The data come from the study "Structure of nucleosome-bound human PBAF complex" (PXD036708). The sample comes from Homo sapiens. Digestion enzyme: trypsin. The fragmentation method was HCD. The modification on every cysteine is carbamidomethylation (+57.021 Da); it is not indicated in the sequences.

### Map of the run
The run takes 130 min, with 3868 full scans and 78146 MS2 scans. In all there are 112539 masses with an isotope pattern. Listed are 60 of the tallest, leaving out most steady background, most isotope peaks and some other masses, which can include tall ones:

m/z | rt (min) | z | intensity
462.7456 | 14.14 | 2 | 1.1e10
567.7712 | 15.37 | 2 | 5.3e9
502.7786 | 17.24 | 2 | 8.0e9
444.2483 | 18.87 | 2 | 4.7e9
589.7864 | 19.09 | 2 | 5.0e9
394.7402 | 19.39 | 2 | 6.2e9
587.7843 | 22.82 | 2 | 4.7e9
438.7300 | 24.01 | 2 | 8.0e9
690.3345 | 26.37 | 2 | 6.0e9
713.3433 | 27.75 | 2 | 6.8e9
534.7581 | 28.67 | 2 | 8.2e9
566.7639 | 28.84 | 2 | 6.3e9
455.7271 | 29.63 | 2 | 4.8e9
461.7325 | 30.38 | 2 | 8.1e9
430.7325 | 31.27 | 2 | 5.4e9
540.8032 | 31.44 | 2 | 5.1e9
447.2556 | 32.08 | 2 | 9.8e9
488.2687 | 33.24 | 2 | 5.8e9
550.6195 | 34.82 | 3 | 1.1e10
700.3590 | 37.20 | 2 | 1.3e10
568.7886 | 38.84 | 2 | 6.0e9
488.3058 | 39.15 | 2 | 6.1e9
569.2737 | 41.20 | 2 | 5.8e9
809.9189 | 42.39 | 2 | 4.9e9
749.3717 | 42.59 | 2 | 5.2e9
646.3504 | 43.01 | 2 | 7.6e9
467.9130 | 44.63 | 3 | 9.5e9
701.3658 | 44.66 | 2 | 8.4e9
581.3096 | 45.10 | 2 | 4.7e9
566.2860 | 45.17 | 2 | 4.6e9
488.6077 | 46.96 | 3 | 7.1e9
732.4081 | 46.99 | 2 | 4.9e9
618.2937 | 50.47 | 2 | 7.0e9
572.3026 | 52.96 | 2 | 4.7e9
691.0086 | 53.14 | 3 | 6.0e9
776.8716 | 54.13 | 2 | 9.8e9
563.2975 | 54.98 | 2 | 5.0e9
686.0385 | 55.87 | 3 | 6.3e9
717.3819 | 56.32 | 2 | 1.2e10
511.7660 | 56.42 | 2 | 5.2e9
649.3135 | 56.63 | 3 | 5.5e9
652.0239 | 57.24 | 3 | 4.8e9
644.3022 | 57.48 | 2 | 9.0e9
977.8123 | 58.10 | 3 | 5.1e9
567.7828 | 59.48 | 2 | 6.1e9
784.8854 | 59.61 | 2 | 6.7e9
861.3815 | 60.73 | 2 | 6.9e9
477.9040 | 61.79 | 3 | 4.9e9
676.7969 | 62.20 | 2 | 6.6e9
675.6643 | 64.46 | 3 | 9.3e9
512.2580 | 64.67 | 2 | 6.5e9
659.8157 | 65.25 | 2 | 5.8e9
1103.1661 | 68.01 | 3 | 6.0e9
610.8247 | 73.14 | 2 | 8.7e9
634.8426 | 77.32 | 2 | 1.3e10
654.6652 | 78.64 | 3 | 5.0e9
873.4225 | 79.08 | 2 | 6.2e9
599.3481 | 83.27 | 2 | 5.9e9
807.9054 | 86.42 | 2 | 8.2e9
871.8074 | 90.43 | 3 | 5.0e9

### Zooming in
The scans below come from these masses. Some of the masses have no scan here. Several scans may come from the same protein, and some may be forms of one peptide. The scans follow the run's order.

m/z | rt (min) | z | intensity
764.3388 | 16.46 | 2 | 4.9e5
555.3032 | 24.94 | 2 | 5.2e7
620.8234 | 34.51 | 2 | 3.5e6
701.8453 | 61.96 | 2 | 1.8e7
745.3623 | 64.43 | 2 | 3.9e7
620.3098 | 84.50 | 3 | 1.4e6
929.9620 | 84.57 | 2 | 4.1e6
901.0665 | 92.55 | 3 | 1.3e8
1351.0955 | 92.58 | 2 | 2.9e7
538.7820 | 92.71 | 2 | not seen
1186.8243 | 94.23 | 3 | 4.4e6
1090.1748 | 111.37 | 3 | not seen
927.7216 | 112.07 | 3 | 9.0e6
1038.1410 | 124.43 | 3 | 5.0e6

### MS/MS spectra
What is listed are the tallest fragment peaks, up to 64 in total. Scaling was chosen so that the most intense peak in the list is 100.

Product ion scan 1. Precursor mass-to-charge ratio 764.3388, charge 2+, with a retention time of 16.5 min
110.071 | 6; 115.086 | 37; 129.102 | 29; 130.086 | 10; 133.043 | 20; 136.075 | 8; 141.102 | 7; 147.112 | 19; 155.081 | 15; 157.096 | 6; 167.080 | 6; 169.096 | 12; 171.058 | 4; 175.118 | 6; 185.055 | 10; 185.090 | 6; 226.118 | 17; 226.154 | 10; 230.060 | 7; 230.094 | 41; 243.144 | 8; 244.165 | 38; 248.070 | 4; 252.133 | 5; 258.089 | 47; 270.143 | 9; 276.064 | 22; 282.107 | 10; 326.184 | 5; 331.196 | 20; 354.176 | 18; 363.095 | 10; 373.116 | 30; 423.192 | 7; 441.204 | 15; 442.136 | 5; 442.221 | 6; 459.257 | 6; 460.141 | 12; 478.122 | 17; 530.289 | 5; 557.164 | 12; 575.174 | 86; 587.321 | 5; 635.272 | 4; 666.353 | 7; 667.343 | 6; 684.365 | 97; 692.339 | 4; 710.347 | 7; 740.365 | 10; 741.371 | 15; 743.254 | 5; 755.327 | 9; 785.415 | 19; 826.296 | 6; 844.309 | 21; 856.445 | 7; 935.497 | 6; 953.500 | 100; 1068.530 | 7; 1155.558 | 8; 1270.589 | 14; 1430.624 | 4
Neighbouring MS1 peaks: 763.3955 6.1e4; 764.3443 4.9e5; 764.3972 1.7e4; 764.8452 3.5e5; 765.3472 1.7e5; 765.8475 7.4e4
First choice: PCDSDPATPGAQSPK
Estimated confidence: almost certain, 99%
Not ruled out: none
Explained peaks: y1-H2O = 129.102, y1-NH3 = 130.086, immonium C(cam) = 133.043, int PA-CO = 141.102, y1 = 147.112, int PG = 155.081, int SP-CO = 157.096, int SP-H2O = 167.080, int PA = 169.096, int SP = 185.090, int PGA = 226.118, y2-H2O = 226.154, a2 = 230.094, y2 = 244.165, int CD-CO = 248.070, int PAT-H2O = 252.133, b2 = 258.089, int PAT = 270.143, int CD = 276.064, y3 = 331.196, int PGAQ = 354.176, int CDS = 363.095, b3 = 373.116, b4-H2O = 442.136, y4 = 459.257, int CDSD = 478.122, y5 = 530.289, b5-H2O = 557.164, b5 = 575.174, y7-H2O = 666.353, y7-NH3 = 667.343, y7 = 684.365, precursor-H2O^2 = 755.327, y8 = 785.415, b8-H2O = 826.296, b8 = 844.309, y9 = 856.445, y10-H2O = 935.497, y10 = 953.500, y11 = 1068.530, y12 = 1155.558, y13 = 1270.589, y14 = 1430.624

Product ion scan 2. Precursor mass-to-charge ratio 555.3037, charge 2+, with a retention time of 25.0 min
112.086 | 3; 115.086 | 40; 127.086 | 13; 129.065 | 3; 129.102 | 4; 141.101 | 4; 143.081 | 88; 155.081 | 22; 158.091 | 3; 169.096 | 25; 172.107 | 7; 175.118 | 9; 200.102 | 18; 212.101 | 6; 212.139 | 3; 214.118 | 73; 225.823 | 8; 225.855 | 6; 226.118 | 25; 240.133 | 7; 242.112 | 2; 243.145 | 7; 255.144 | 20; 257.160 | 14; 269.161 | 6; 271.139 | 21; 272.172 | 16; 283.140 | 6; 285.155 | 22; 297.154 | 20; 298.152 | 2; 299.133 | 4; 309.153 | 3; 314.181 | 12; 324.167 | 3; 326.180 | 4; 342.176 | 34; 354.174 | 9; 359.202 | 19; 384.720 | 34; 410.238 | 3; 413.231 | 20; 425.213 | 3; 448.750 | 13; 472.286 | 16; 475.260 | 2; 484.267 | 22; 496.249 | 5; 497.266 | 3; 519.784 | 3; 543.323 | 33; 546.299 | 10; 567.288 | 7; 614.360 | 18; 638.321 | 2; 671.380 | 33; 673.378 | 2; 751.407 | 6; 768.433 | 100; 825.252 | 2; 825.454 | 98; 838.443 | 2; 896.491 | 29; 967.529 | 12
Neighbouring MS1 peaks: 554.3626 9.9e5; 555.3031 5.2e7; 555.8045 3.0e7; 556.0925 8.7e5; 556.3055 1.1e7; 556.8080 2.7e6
First choice: AAAAGPGAALSPR
Estimated confidence: almost certain, 99%
Not ruled out: none
Explained peaks: immonium R-NH3 = 112.086, a2 = 115.086, int GP-CO = 127.086, int AG = 129.065, b2 = 143.081, int GP = 155.081, y1-NH3 = 158.091, y1 = 175.118, int AAG = 200.102, int GPG = 212.101, b3 = 214.118, int AGP = 226.118, y2-NH3 = 255.144, a4 = 257.160, int AAAG = 271.139, y2 = 272.172, int AGPG = 283.140, b4 = 285.155, int AAGP = 297.154, a5 = 314.181, b5-H2O = 324.167, b5 = 342.176, y3 = 359.202, y8^2 = 384.720, int PGAAL = 410.238, y9^2 = 413.231, y10^2 = 448.750, y4 = 472.286, y11-H2O^2 = 475.260, y11^2 = 484.267, b7 = 496.249, y12^2 = 519.784, y5 = 543.323, precursor-H2O^2 = 546.299, b8 = 567.288, y6 = 614.360, b9 = 638.321, y7 = 671.380, b10 = 751.407, y8 = 768.433, y9 = 825.454, b11 = 838.443, y10 = 896.491, y11 = 967.529

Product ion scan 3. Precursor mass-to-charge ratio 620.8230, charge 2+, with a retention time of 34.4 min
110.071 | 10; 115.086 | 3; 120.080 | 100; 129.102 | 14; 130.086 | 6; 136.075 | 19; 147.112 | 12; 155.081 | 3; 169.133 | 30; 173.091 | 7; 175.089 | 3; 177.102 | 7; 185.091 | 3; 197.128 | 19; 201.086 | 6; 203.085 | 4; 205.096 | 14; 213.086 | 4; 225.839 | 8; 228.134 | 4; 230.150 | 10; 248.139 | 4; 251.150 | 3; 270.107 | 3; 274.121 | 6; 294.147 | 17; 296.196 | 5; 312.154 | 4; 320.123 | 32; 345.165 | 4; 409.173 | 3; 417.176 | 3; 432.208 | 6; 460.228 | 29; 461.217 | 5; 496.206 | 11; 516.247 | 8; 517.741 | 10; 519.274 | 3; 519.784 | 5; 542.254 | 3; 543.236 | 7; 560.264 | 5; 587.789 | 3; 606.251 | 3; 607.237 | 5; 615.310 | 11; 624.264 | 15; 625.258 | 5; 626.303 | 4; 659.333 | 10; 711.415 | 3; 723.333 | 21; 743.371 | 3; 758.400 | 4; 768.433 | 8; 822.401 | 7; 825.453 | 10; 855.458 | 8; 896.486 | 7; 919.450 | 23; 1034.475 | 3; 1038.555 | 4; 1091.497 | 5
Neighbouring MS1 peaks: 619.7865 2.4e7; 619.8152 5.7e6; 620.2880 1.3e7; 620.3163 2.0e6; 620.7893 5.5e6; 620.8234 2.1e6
Compared with scan 2, this peptide measures about 131.04 Da heavier. Recurring here: scan 2's y8, y9, y10 and y12^2. Shifted by that mass: that scan's b2 to 274.121 (b3 here), b3 to 345.165 (b4 here).
First choice: MAAAAGPGAALSPR
Estimated confidence: about even, 60%
Not ruled out: something else, about even, 40%
Explained peaks: a2 = 175.089, b2 = 203.085, b3 = 274.121, b4 = 345.165, y12^2 = 519.784, y8 = 768.433, y9 = 825.453, y10 = 896.486, y12 = 1038.555

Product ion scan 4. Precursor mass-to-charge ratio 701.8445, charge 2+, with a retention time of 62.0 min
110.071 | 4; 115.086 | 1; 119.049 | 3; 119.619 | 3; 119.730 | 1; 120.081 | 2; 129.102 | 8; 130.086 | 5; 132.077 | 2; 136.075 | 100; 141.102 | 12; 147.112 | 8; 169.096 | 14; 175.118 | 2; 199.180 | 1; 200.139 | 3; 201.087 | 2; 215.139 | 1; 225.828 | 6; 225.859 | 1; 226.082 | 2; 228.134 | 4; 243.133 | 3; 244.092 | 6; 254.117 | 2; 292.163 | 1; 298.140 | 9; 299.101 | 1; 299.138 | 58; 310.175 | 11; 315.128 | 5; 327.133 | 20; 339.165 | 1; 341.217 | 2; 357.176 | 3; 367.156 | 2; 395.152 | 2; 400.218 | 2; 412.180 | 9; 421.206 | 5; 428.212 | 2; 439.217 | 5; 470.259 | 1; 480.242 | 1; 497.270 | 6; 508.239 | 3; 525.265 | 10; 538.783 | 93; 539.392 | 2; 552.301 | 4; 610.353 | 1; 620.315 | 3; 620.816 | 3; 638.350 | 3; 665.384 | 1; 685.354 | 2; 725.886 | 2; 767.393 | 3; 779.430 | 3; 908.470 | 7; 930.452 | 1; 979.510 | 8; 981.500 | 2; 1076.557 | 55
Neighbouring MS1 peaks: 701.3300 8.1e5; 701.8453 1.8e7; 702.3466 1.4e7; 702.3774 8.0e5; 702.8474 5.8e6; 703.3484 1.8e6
First choice: YYPAENLIEYK
Estimated confidence: almost certain, 99%
Not ruled out: none
Explained peaks: y1-H2O = 129.102, y1-NH3 = 130.086, immonium Y = 136.075, int PA-CO = 141.102, y1 = 147.112, int PA = 169.096, int NL-CO = 200.139, int AE = 201.087, int IE-CO = 215.139, int EN-H2O = 226.082, int NL = 228.134, int IE = 243.133, int EN = 244.092, y2-H2O = 292.163, int PAE = 298.140, a2 = 299.138, y2 = 310.175, int AEN = 315.128, b2 = 327.133, int ENL-H2O = 339.165, int NLI = 341.217, int ENL = 357.176, int PAEN = 412.180, y3-H2O = 421.206, int AENL = 428.212, y3 = 439.217, int ENLI = 470.259, int PAENL = 525.265, y9^2 = 538.783, y4 = 552.301, y10^2 = 620.315, y10^2 isotope = 620.816, int PAENLI = 638.350, y5 = 665.384, y6 = 779.430, y7 = 908.470, y8 = 979.510, y9 = 1076.557

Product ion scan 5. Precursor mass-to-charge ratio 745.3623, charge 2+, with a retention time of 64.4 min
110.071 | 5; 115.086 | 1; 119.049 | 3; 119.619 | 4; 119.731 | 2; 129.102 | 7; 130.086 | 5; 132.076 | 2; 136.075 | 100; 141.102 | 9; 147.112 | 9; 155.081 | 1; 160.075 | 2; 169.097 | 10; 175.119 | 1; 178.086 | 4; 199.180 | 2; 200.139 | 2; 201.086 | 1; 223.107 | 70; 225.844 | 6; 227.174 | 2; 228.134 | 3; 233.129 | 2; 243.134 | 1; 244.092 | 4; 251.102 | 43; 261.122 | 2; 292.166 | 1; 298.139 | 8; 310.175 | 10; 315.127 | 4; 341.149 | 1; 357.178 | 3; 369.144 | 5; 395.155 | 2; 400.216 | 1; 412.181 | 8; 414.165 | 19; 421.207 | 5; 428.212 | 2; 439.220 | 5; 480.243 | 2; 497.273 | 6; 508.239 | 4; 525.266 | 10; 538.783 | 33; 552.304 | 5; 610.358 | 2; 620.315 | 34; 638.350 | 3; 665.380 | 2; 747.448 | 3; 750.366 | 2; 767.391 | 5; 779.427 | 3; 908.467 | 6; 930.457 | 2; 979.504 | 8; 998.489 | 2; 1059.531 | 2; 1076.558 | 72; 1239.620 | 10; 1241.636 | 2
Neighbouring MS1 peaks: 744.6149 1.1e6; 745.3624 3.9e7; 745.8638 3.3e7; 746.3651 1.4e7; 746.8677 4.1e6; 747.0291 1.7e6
Compared with scan 4, the neutral mass is about 87.04 Da heavier. The peaks in common include scan 4's y4, y5, y6, y7, y8, y9, y9^2 and y10^2. Moved by the same mass: that scan's b2 to 414.165 (b3 here).
First choice: SYYPAENLIEYK
Estimated confidence: almost certain, 99%
Not ruled out: none
Explained peaks: y1-H2O = 129.102, y1-NH3 = 130.086, immonium Y = 136.075, int PA-CO = 141.102, y1 = 147.112, int PA = 169.097, int LI-CO = 199.180, int NL-CO = 200.139, int AE = 201.086, a2 = 223.107, int LI = 227.174, int NL = 228.134, int YP-CO = 233.129, int IE = 243.134, int EN = 244.092, b2 = 251.102, int YP = 261.122, y2-H2O = 292.166, int PAE = 298.139, y2 = 310.175, int AEN = 315.127, int ENL = 357.178, int PAEN = 412.181, b3 = 414.165, y3-H2O = 421.207, int AENL = 428.212, y3 = 439.220, int PAENL = 525.266, y9^2 = 538.783, y4 = 552.304, y10^2 = 620.315, int PAENLI = 638.350, y5 = 665.380, y6 = 779.427, y7 = 908.467, y8 = 979.504, y9-NH3 = 1059.531, y9 = 1076.558, y10 = 1239.620

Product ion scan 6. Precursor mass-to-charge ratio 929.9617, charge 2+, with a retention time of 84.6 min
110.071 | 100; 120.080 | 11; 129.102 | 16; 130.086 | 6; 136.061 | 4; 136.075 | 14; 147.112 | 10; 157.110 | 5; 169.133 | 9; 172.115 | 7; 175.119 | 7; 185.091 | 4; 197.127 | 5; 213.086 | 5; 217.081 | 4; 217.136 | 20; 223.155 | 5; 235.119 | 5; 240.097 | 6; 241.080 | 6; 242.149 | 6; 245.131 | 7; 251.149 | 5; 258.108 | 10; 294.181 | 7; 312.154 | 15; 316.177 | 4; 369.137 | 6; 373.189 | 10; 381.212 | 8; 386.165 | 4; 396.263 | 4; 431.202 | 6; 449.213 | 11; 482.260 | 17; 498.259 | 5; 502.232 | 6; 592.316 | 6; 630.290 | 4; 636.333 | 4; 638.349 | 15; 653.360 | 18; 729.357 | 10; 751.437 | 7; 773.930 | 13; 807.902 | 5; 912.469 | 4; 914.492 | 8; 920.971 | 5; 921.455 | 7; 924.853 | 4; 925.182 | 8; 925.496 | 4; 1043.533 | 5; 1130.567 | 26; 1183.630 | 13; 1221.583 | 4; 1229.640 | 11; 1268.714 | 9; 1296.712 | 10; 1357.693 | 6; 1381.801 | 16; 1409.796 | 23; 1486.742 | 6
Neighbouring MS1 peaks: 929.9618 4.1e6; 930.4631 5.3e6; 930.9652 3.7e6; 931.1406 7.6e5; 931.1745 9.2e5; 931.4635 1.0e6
First choice: MLQEQVSEYLGVTSFK
Estimated confidence: almost certain, 99%
Not ruled out: none
Explained peaks: immonium F = 120.080, y1-H2O = 129.102, y1-NH3 = 130.086, immonium Y = 136.075, y1 = 147.112, a2 = 217.136, b2 = 245.131, y2 = 294.181, b3 = 373.189, y3 = 381.212, int QEQ = 386.165, y4 = 482.260, b4 = 502.232, b5 = 630.290, y6 = 638.349, b6 = 729.357, y7 = 751.437, y14^2 = 807.902, y8 = 914.492, precursor-NH3^2 = 921.455, y9 = 1043.533, y10 = 1130.567, b10 = 1221.583, y11 = 1229.640, y12 = 1357.693, y13 = 1486.742

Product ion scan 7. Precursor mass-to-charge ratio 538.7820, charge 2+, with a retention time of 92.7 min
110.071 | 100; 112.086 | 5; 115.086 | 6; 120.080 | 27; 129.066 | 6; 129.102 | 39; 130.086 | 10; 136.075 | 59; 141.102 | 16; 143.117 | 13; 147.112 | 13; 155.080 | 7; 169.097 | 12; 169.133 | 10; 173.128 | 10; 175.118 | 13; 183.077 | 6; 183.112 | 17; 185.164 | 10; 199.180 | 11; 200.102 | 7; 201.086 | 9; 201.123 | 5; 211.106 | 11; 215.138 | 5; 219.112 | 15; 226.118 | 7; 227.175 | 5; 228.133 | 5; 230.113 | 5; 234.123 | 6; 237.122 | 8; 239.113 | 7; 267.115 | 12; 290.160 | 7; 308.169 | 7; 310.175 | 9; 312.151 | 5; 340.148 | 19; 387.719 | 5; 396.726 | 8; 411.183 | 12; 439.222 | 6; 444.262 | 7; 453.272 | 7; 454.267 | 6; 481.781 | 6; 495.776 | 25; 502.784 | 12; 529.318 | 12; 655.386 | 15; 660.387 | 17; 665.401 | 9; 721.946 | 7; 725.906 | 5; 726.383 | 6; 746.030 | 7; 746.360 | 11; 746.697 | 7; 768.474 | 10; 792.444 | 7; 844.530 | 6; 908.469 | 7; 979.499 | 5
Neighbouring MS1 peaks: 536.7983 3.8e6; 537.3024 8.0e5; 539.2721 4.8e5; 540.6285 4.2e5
Compared with scan 4, this peptide measures about 326.12 Da lighter. The peaks in common include that scan's y1, y2, y3, y7 and y8.
First choice: PAENLIEYK
Estimated confidence: more likely than not, 70%
Not ruled out: something else, less likely, 30%
Explained peaks: y1-H2O = 129.102, y1-NH3 = 130.086, immonium Y = 136.075, a2 = 141.102, y1 = 147.112, b2 = 169.097, y2 = 310.175, y3 = 439.222, y7 = 908.469, y8 = 979.499

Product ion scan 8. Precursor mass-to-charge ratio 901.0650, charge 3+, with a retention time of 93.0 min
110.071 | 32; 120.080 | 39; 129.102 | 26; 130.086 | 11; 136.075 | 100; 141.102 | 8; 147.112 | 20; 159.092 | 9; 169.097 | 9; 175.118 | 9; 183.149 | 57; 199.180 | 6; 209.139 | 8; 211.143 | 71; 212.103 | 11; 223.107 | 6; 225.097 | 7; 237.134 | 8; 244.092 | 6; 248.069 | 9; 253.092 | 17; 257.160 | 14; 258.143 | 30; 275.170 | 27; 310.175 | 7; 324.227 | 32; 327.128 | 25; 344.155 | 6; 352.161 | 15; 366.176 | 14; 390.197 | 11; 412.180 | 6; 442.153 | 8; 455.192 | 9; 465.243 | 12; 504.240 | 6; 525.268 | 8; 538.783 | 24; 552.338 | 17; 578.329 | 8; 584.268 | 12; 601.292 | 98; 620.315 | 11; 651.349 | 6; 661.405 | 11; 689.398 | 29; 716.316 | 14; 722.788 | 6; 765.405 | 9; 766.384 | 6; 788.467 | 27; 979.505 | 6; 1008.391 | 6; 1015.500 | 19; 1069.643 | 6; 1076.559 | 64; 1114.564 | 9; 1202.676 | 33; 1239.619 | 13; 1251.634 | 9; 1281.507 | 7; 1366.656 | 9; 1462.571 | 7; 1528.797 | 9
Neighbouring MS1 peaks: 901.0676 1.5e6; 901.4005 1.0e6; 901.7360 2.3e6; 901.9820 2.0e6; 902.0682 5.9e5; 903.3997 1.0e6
Relative to scan 5, this peptide measures about 1211.46 Da heavier. Shared peaks include that scan's y1, y2, y8, y9, y9^2, y10 and y10^2. Shifted by that mass: that scan's b2 to 1462.571 (b13 here).
First choice: SCETSSQDLGFSYYPAENLIEYK
Estimated confidence: highly likely, 90%
Not ruled out: none
Explained peaks: immonium F = 120.080, y1-H2O = 129.102, y1-NH3 = 130.086, immonium Y = 136.075, y1 = 147.112, b2 = 248.069, y2 = 310.175, int PAEN = 412.180, int GFSY = 455.192, int PAENL = 525.268, y9^2 = 538.783, y10^2 = 620.315, y8 = 979.505, b9 = 1008.391, y9 = 1076.559, y10 = 1239.619, b12-H2O = 1281.507, b13 = 1462.571

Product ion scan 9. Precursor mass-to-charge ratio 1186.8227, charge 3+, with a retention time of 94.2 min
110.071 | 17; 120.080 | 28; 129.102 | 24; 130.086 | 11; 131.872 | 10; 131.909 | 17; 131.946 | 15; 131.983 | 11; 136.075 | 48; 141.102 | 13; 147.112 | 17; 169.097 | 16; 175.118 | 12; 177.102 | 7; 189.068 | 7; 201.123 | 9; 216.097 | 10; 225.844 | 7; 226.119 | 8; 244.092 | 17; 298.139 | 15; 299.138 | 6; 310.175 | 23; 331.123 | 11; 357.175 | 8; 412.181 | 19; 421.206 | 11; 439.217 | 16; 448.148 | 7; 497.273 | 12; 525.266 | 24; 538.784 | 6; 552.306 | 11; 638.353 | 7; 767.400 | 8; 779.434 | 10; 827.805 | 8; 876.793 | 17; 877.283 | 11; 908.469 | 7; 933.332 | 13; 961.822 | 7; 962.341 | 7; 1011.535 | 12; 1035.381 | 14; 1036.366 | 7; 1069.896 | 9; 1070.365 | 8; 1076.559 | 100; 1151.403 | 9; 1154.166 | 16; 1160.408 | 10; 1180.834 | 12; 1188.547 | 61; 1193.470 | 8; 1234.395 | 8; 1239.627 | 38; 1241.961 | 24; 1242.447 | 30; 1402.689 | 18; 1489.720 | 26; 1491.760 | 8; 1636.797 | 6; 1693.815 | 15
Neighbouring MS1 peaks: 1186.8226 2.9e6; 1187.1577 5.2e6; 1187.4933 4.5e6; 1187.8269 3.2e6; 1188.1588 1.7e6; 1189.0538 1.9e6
First choice: MGSGDSSRS[Phospho]CETSSQDLGFSYYPAENLIEYK
Estimated confidence: less likely, 30%
Not ruled out: MGSGDSS[Phospho]RSCETSSQDLGFSYYPAENLIEYK, less likely, 25%; MGSGDS[Phospho]SRSCETSSQDLGFSYYPAENLIEYK, less likely, 25%; MGSGDSSRSCETS[Phospho]SQDLGFSYYPAENLIEYK, less likely, 5%; something else, less likely, 15%
Explained peaks (top candidate): immonium F = 120.080, y1-H2O = 129.102, y1-NH3 = 130.086, immonium Y = 136.075, int PA-CO = 141.102, y1 = 147.112, int PA = 169.097, b2 = 189.068, int SQ = 216.097, int QD = 244.092, int PAE = 298.139, y2 = 310.175, int SQD = 331.123, int QDL = 357.175, int PAEN = 412.181, y3-H2O = 421.206, y3 = 439.217, b5 = 448.148, int PAENL = 525.266, y9^2 = 538.784, y4 = 552.306, int PAENLI = 638.353, y6 = 779.434, b16-H3PO4^2 = 827.805, b16^2 = 876.793, y7 = 908.469, b17^2 = 933.332, b19^2 = 1035.381, b20-H2O^2 = 1069.896, y9 = 1076.559, precursor-H3PO4^3 = 1154.166, precursor-H2O^3 = 1180.834, b11 = 1234.395, y10 = 1239.627, b22^2 = 1241.961, y11 = 1402.689, y12 = 1489.720, y13 = 1636.797, y14 = 1693.815

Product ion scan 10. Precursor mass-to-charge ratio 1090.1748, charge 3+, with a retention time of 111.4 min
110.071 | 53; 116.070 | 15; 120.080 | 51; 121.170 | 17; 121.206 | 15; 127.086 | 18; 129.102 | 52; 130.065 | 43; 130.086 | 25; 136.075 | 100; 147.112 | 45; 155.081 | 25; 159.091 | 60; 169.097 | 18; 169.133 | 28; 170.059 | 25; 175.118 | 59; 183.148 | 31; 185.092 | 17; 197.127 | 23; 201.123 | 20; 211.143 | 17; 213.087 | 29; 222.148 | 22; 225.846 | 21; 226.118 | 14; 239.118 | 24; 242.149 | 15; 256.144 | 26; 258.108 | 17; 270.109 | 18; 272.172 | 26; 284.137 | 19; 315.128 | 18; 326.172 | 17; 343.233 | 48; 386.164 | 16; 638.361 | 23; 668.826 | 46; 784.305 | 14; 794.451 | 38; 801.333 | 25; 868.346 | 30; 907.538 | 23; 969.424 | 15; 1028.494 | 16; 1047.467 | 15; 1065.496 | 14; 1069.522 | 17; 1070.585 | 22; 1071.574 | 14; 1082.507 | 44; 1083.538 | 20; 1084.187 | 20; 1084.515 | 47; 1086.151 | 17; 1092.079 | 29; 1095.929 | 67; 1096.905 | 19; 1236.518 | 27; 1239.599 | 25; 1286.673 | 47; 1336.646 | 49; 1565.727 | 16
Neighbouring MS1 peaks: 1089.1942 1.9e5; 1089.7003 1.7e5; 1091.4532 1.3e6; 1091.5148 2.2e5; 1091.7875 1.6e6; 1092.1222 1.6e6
First choice: WPPDETGEYYM[Oxidation]LQEQVSEYLGVTSFKR
Estimated confidence: highly likely, 90%
Not ruled out: none
Explained peaks: immonium F = 120.080, immonium Y = 136.075, immonium W = 159.091, y1 = 175.118, a2 = 256.144, b2 = 284.137, int QEQ = 386.164, y5 = 638.361, y7 = 794.451, y8 = 907.538, y9 = 1070.585, y11 = 1286.673

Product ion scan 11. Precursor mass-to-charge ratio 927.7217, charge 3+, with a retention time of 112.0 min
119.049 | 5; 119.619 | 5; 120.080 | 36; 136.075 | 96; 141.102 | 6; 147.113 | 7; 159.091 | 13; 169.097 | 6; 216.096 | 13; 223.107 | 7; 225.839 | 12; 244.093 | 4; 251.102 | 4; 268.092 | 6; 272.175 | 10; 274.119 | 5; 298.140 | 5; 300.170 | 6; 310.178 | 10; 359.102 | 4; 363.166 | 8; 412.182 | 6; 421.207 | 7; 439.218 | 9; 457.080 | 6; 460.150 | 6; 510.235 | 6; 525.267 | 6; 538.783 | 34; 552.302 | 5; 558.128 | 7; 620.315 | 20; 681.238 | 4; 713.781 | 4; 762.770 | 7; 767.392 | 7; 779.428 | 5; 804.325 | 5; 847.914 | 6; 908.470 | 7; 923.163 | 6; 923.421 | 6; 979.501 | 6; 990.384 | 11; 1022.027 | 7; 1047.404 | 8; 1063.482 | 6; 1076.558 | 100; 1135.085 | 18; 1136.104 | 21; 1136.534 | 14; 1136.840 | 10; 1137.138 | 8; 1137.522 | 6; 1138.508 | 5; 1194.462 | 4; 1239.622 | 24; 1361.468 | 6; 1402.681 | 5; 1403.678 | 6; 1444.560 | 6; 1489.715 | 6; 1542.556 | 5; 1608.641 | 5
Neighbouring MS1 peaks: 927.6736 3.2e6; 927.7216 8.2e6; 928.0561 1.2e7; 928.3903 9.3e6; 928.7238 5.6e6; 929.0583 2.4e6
Compared with scan 8, this peptide measures about 79.97 Da heavier. Recurring here: scan 8's y1, y2, y8, y9, y9^2, y10 and y10^2. Moved by the same mass: scan 8's b13 to 1542.556.
First choice: S[Phospho]CETSSQDLGFSYYPAENLIEYK
Estimated confidence: highly likely, 95%
Not ruled out: none
Explained peaks: immonium F = 120.080, immonium Y = 136.075, int PA-CO = 141.102, y1 = 147.113, int PA = 169.097, int SQ = 216.096, int SY-CO = 223.107, int QD = 244.093, int SY = 251.102, int PAE = 298.140, y2 = 310.178, b3-H3PO4 = 359.102, int PAEN = 412.182, y3-H2O = 421.207, y3 = 439.218, b3 = 457.080, b4-H3PO4 = 460.150, int PAENL = 525.267, y9^2 = 538.783, y4 = 552.302, b4 = 558.128, y10^2 = 620.315, y6 = 779.428, y7 = 908.470, y8 = 979.501, b9-H3PO4 = 990.384, b10-H3PO4 = 1047.404, y9 = 1076.558, b11-H3PO4 = 1194.462, y10 = 1239.622, b12-H2O = 1361.468, y11 = 1402.681, y11 isotope = 1403.678, b13-H3PO4 = 1444.560, y12 = 1489.715, b13 = 1542.556

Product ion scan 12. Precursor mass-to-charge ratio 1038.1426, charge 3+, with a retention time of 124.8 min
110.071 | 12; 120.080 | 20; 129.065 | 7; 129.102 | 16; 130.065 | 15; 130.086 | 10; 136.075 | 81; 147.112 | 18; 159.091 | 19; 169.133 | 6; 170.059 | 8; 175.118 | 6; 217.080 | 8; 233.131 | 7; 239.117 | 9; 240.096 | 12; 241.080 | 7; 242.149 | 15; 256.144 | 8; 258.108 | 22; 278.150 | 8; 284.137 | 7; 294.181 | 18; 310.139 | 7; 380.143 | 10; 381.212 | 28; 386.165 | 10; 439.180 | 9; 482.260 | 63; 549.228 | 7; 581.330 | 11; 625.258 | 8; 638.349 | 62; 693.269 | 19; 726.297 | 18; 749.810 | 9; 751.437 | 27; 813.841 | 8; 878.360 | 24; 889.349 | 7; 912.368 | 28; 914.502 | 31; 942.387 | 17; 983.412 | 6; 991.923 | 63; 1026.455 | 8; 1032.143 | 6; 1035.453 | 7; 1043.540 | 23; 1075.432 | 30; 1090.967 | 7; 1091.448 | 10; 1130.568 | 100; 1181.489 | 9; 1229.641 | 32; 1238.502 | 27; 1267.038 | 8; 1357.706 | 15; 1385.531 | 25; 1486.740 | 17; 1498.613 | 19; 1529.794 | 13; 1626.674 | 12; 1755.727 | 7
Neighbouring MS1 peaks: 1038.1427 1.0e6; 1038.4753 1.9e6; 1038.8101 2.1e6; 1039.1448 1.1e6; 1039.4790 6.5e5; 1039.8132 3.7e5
Compared with scan 10, this peptide measures about 156.10 Da lighter. The peaks in common include scan 10's b2. Shifted by that mass: scan 10's y5 to 482.260 (y4 here), y7 to 638.349 (y6 here), y8 to 751.437 (y7 here), y9 to 914.502 (y8 here), y11 to 1130.568 (y10 here).
First choice: WPPDETGEYYM[Oxidation]LQEQVSEYLGVTSFK
Estimated confidence: more likely than not, 70%
Not ruled out: PWPDETGEYYM[Oxidation]LQEQVSEYLGVTSFK, less likely, 30%
Explained peaks (top candidate): immonium F = 120.080, y1-H2O = 129.102, y1-NH3 = 130.086, immonium Y = 136.075, y1 = 147.112, immonium W = 159.091, int SE = 217.080, int QE-H2O = 240.096, int LQ = 242.149, a2 = 256.144, int QE = 258.108, b2 = 284.137, y2 = 294.181, int PPD = 310.139, int SEY = 380.143, y3 = 381.212, int QEQ = 386.165, int PPDE = 439.180, y4 = 482.260, y5 = 581.330, b5 = 625.258, y6 = 638.349, y7 = 751.437, b8 = 912.368, y8 = 914.502, precursor-H2O^3 = 1032.143, y9 = 1043.540, b9 = 1075.432, y10 = 1130.568, y11 = 1229.641, b10 = 1238.502, y12 = 1357.706, b11 = 1385.531, y13 = 1486.740, b12 = 1498.613, b13 = 1626.674, b14 = 1755.727

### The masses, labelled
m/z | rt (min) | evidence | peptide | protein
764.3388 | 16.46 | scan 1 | PCDSDPATPGAQSPK | PHF10
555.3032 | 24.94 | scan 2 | AAAAGPGAALSPR | PHF10
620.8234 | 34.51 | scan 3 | MAAAAGPGAALSPR (uncertain) | PHF10, if the peptide is right
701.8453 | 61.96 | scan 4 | YYPAENLIEYK | PHF10
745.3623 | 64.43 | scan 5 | SYYPAENLIEYK | PHF10
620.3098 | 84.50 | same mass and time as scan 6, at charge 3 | MLQEQVSEYLGVTSFK | PHF10
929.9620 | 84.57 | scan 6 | MLQEQVSEYLGVTSFK | PHF10
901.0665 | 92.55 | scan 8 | SCETSSQDLGFSYYPAENLIEYK | PHF10
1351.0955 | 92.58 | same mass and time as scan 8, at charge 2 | SCETSSQDLGFSYYPAENLIEYK | PHF10
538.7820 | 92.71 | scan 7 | PAENLIEYK (uncertain) | PHF10, if the peptide is right
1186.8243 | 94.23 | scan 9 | MGSGDSSRS[Phospho]CETSSQDLGFSYYPAENLIEYK (site uncertain) | PHF10
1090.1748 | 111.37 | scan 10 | WPPDETGEYYM[Oxidation]LQEQVSEYLGVTSFKR | PHF10
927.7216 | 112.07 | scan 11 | S[Phospho]CETSSQDLGFSYYPAENLIEYK | PHF10
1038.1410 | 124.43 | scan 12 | WPPDETGEYYM[Oxidation]LQEQVSEYLGVTSFK (uncertain) | PHF10, if the peptide is right

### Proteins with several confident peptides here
- Scans 1, 2, 4, 5, 6, 8, 9, 10 and 11: 8 peptides of PHD finger protein 10 (PHF10, Q8WUB8). These scans cover residues 2-29 and 48-105 of its 498 residues. Scans 3, 7 and 12 may belong here too.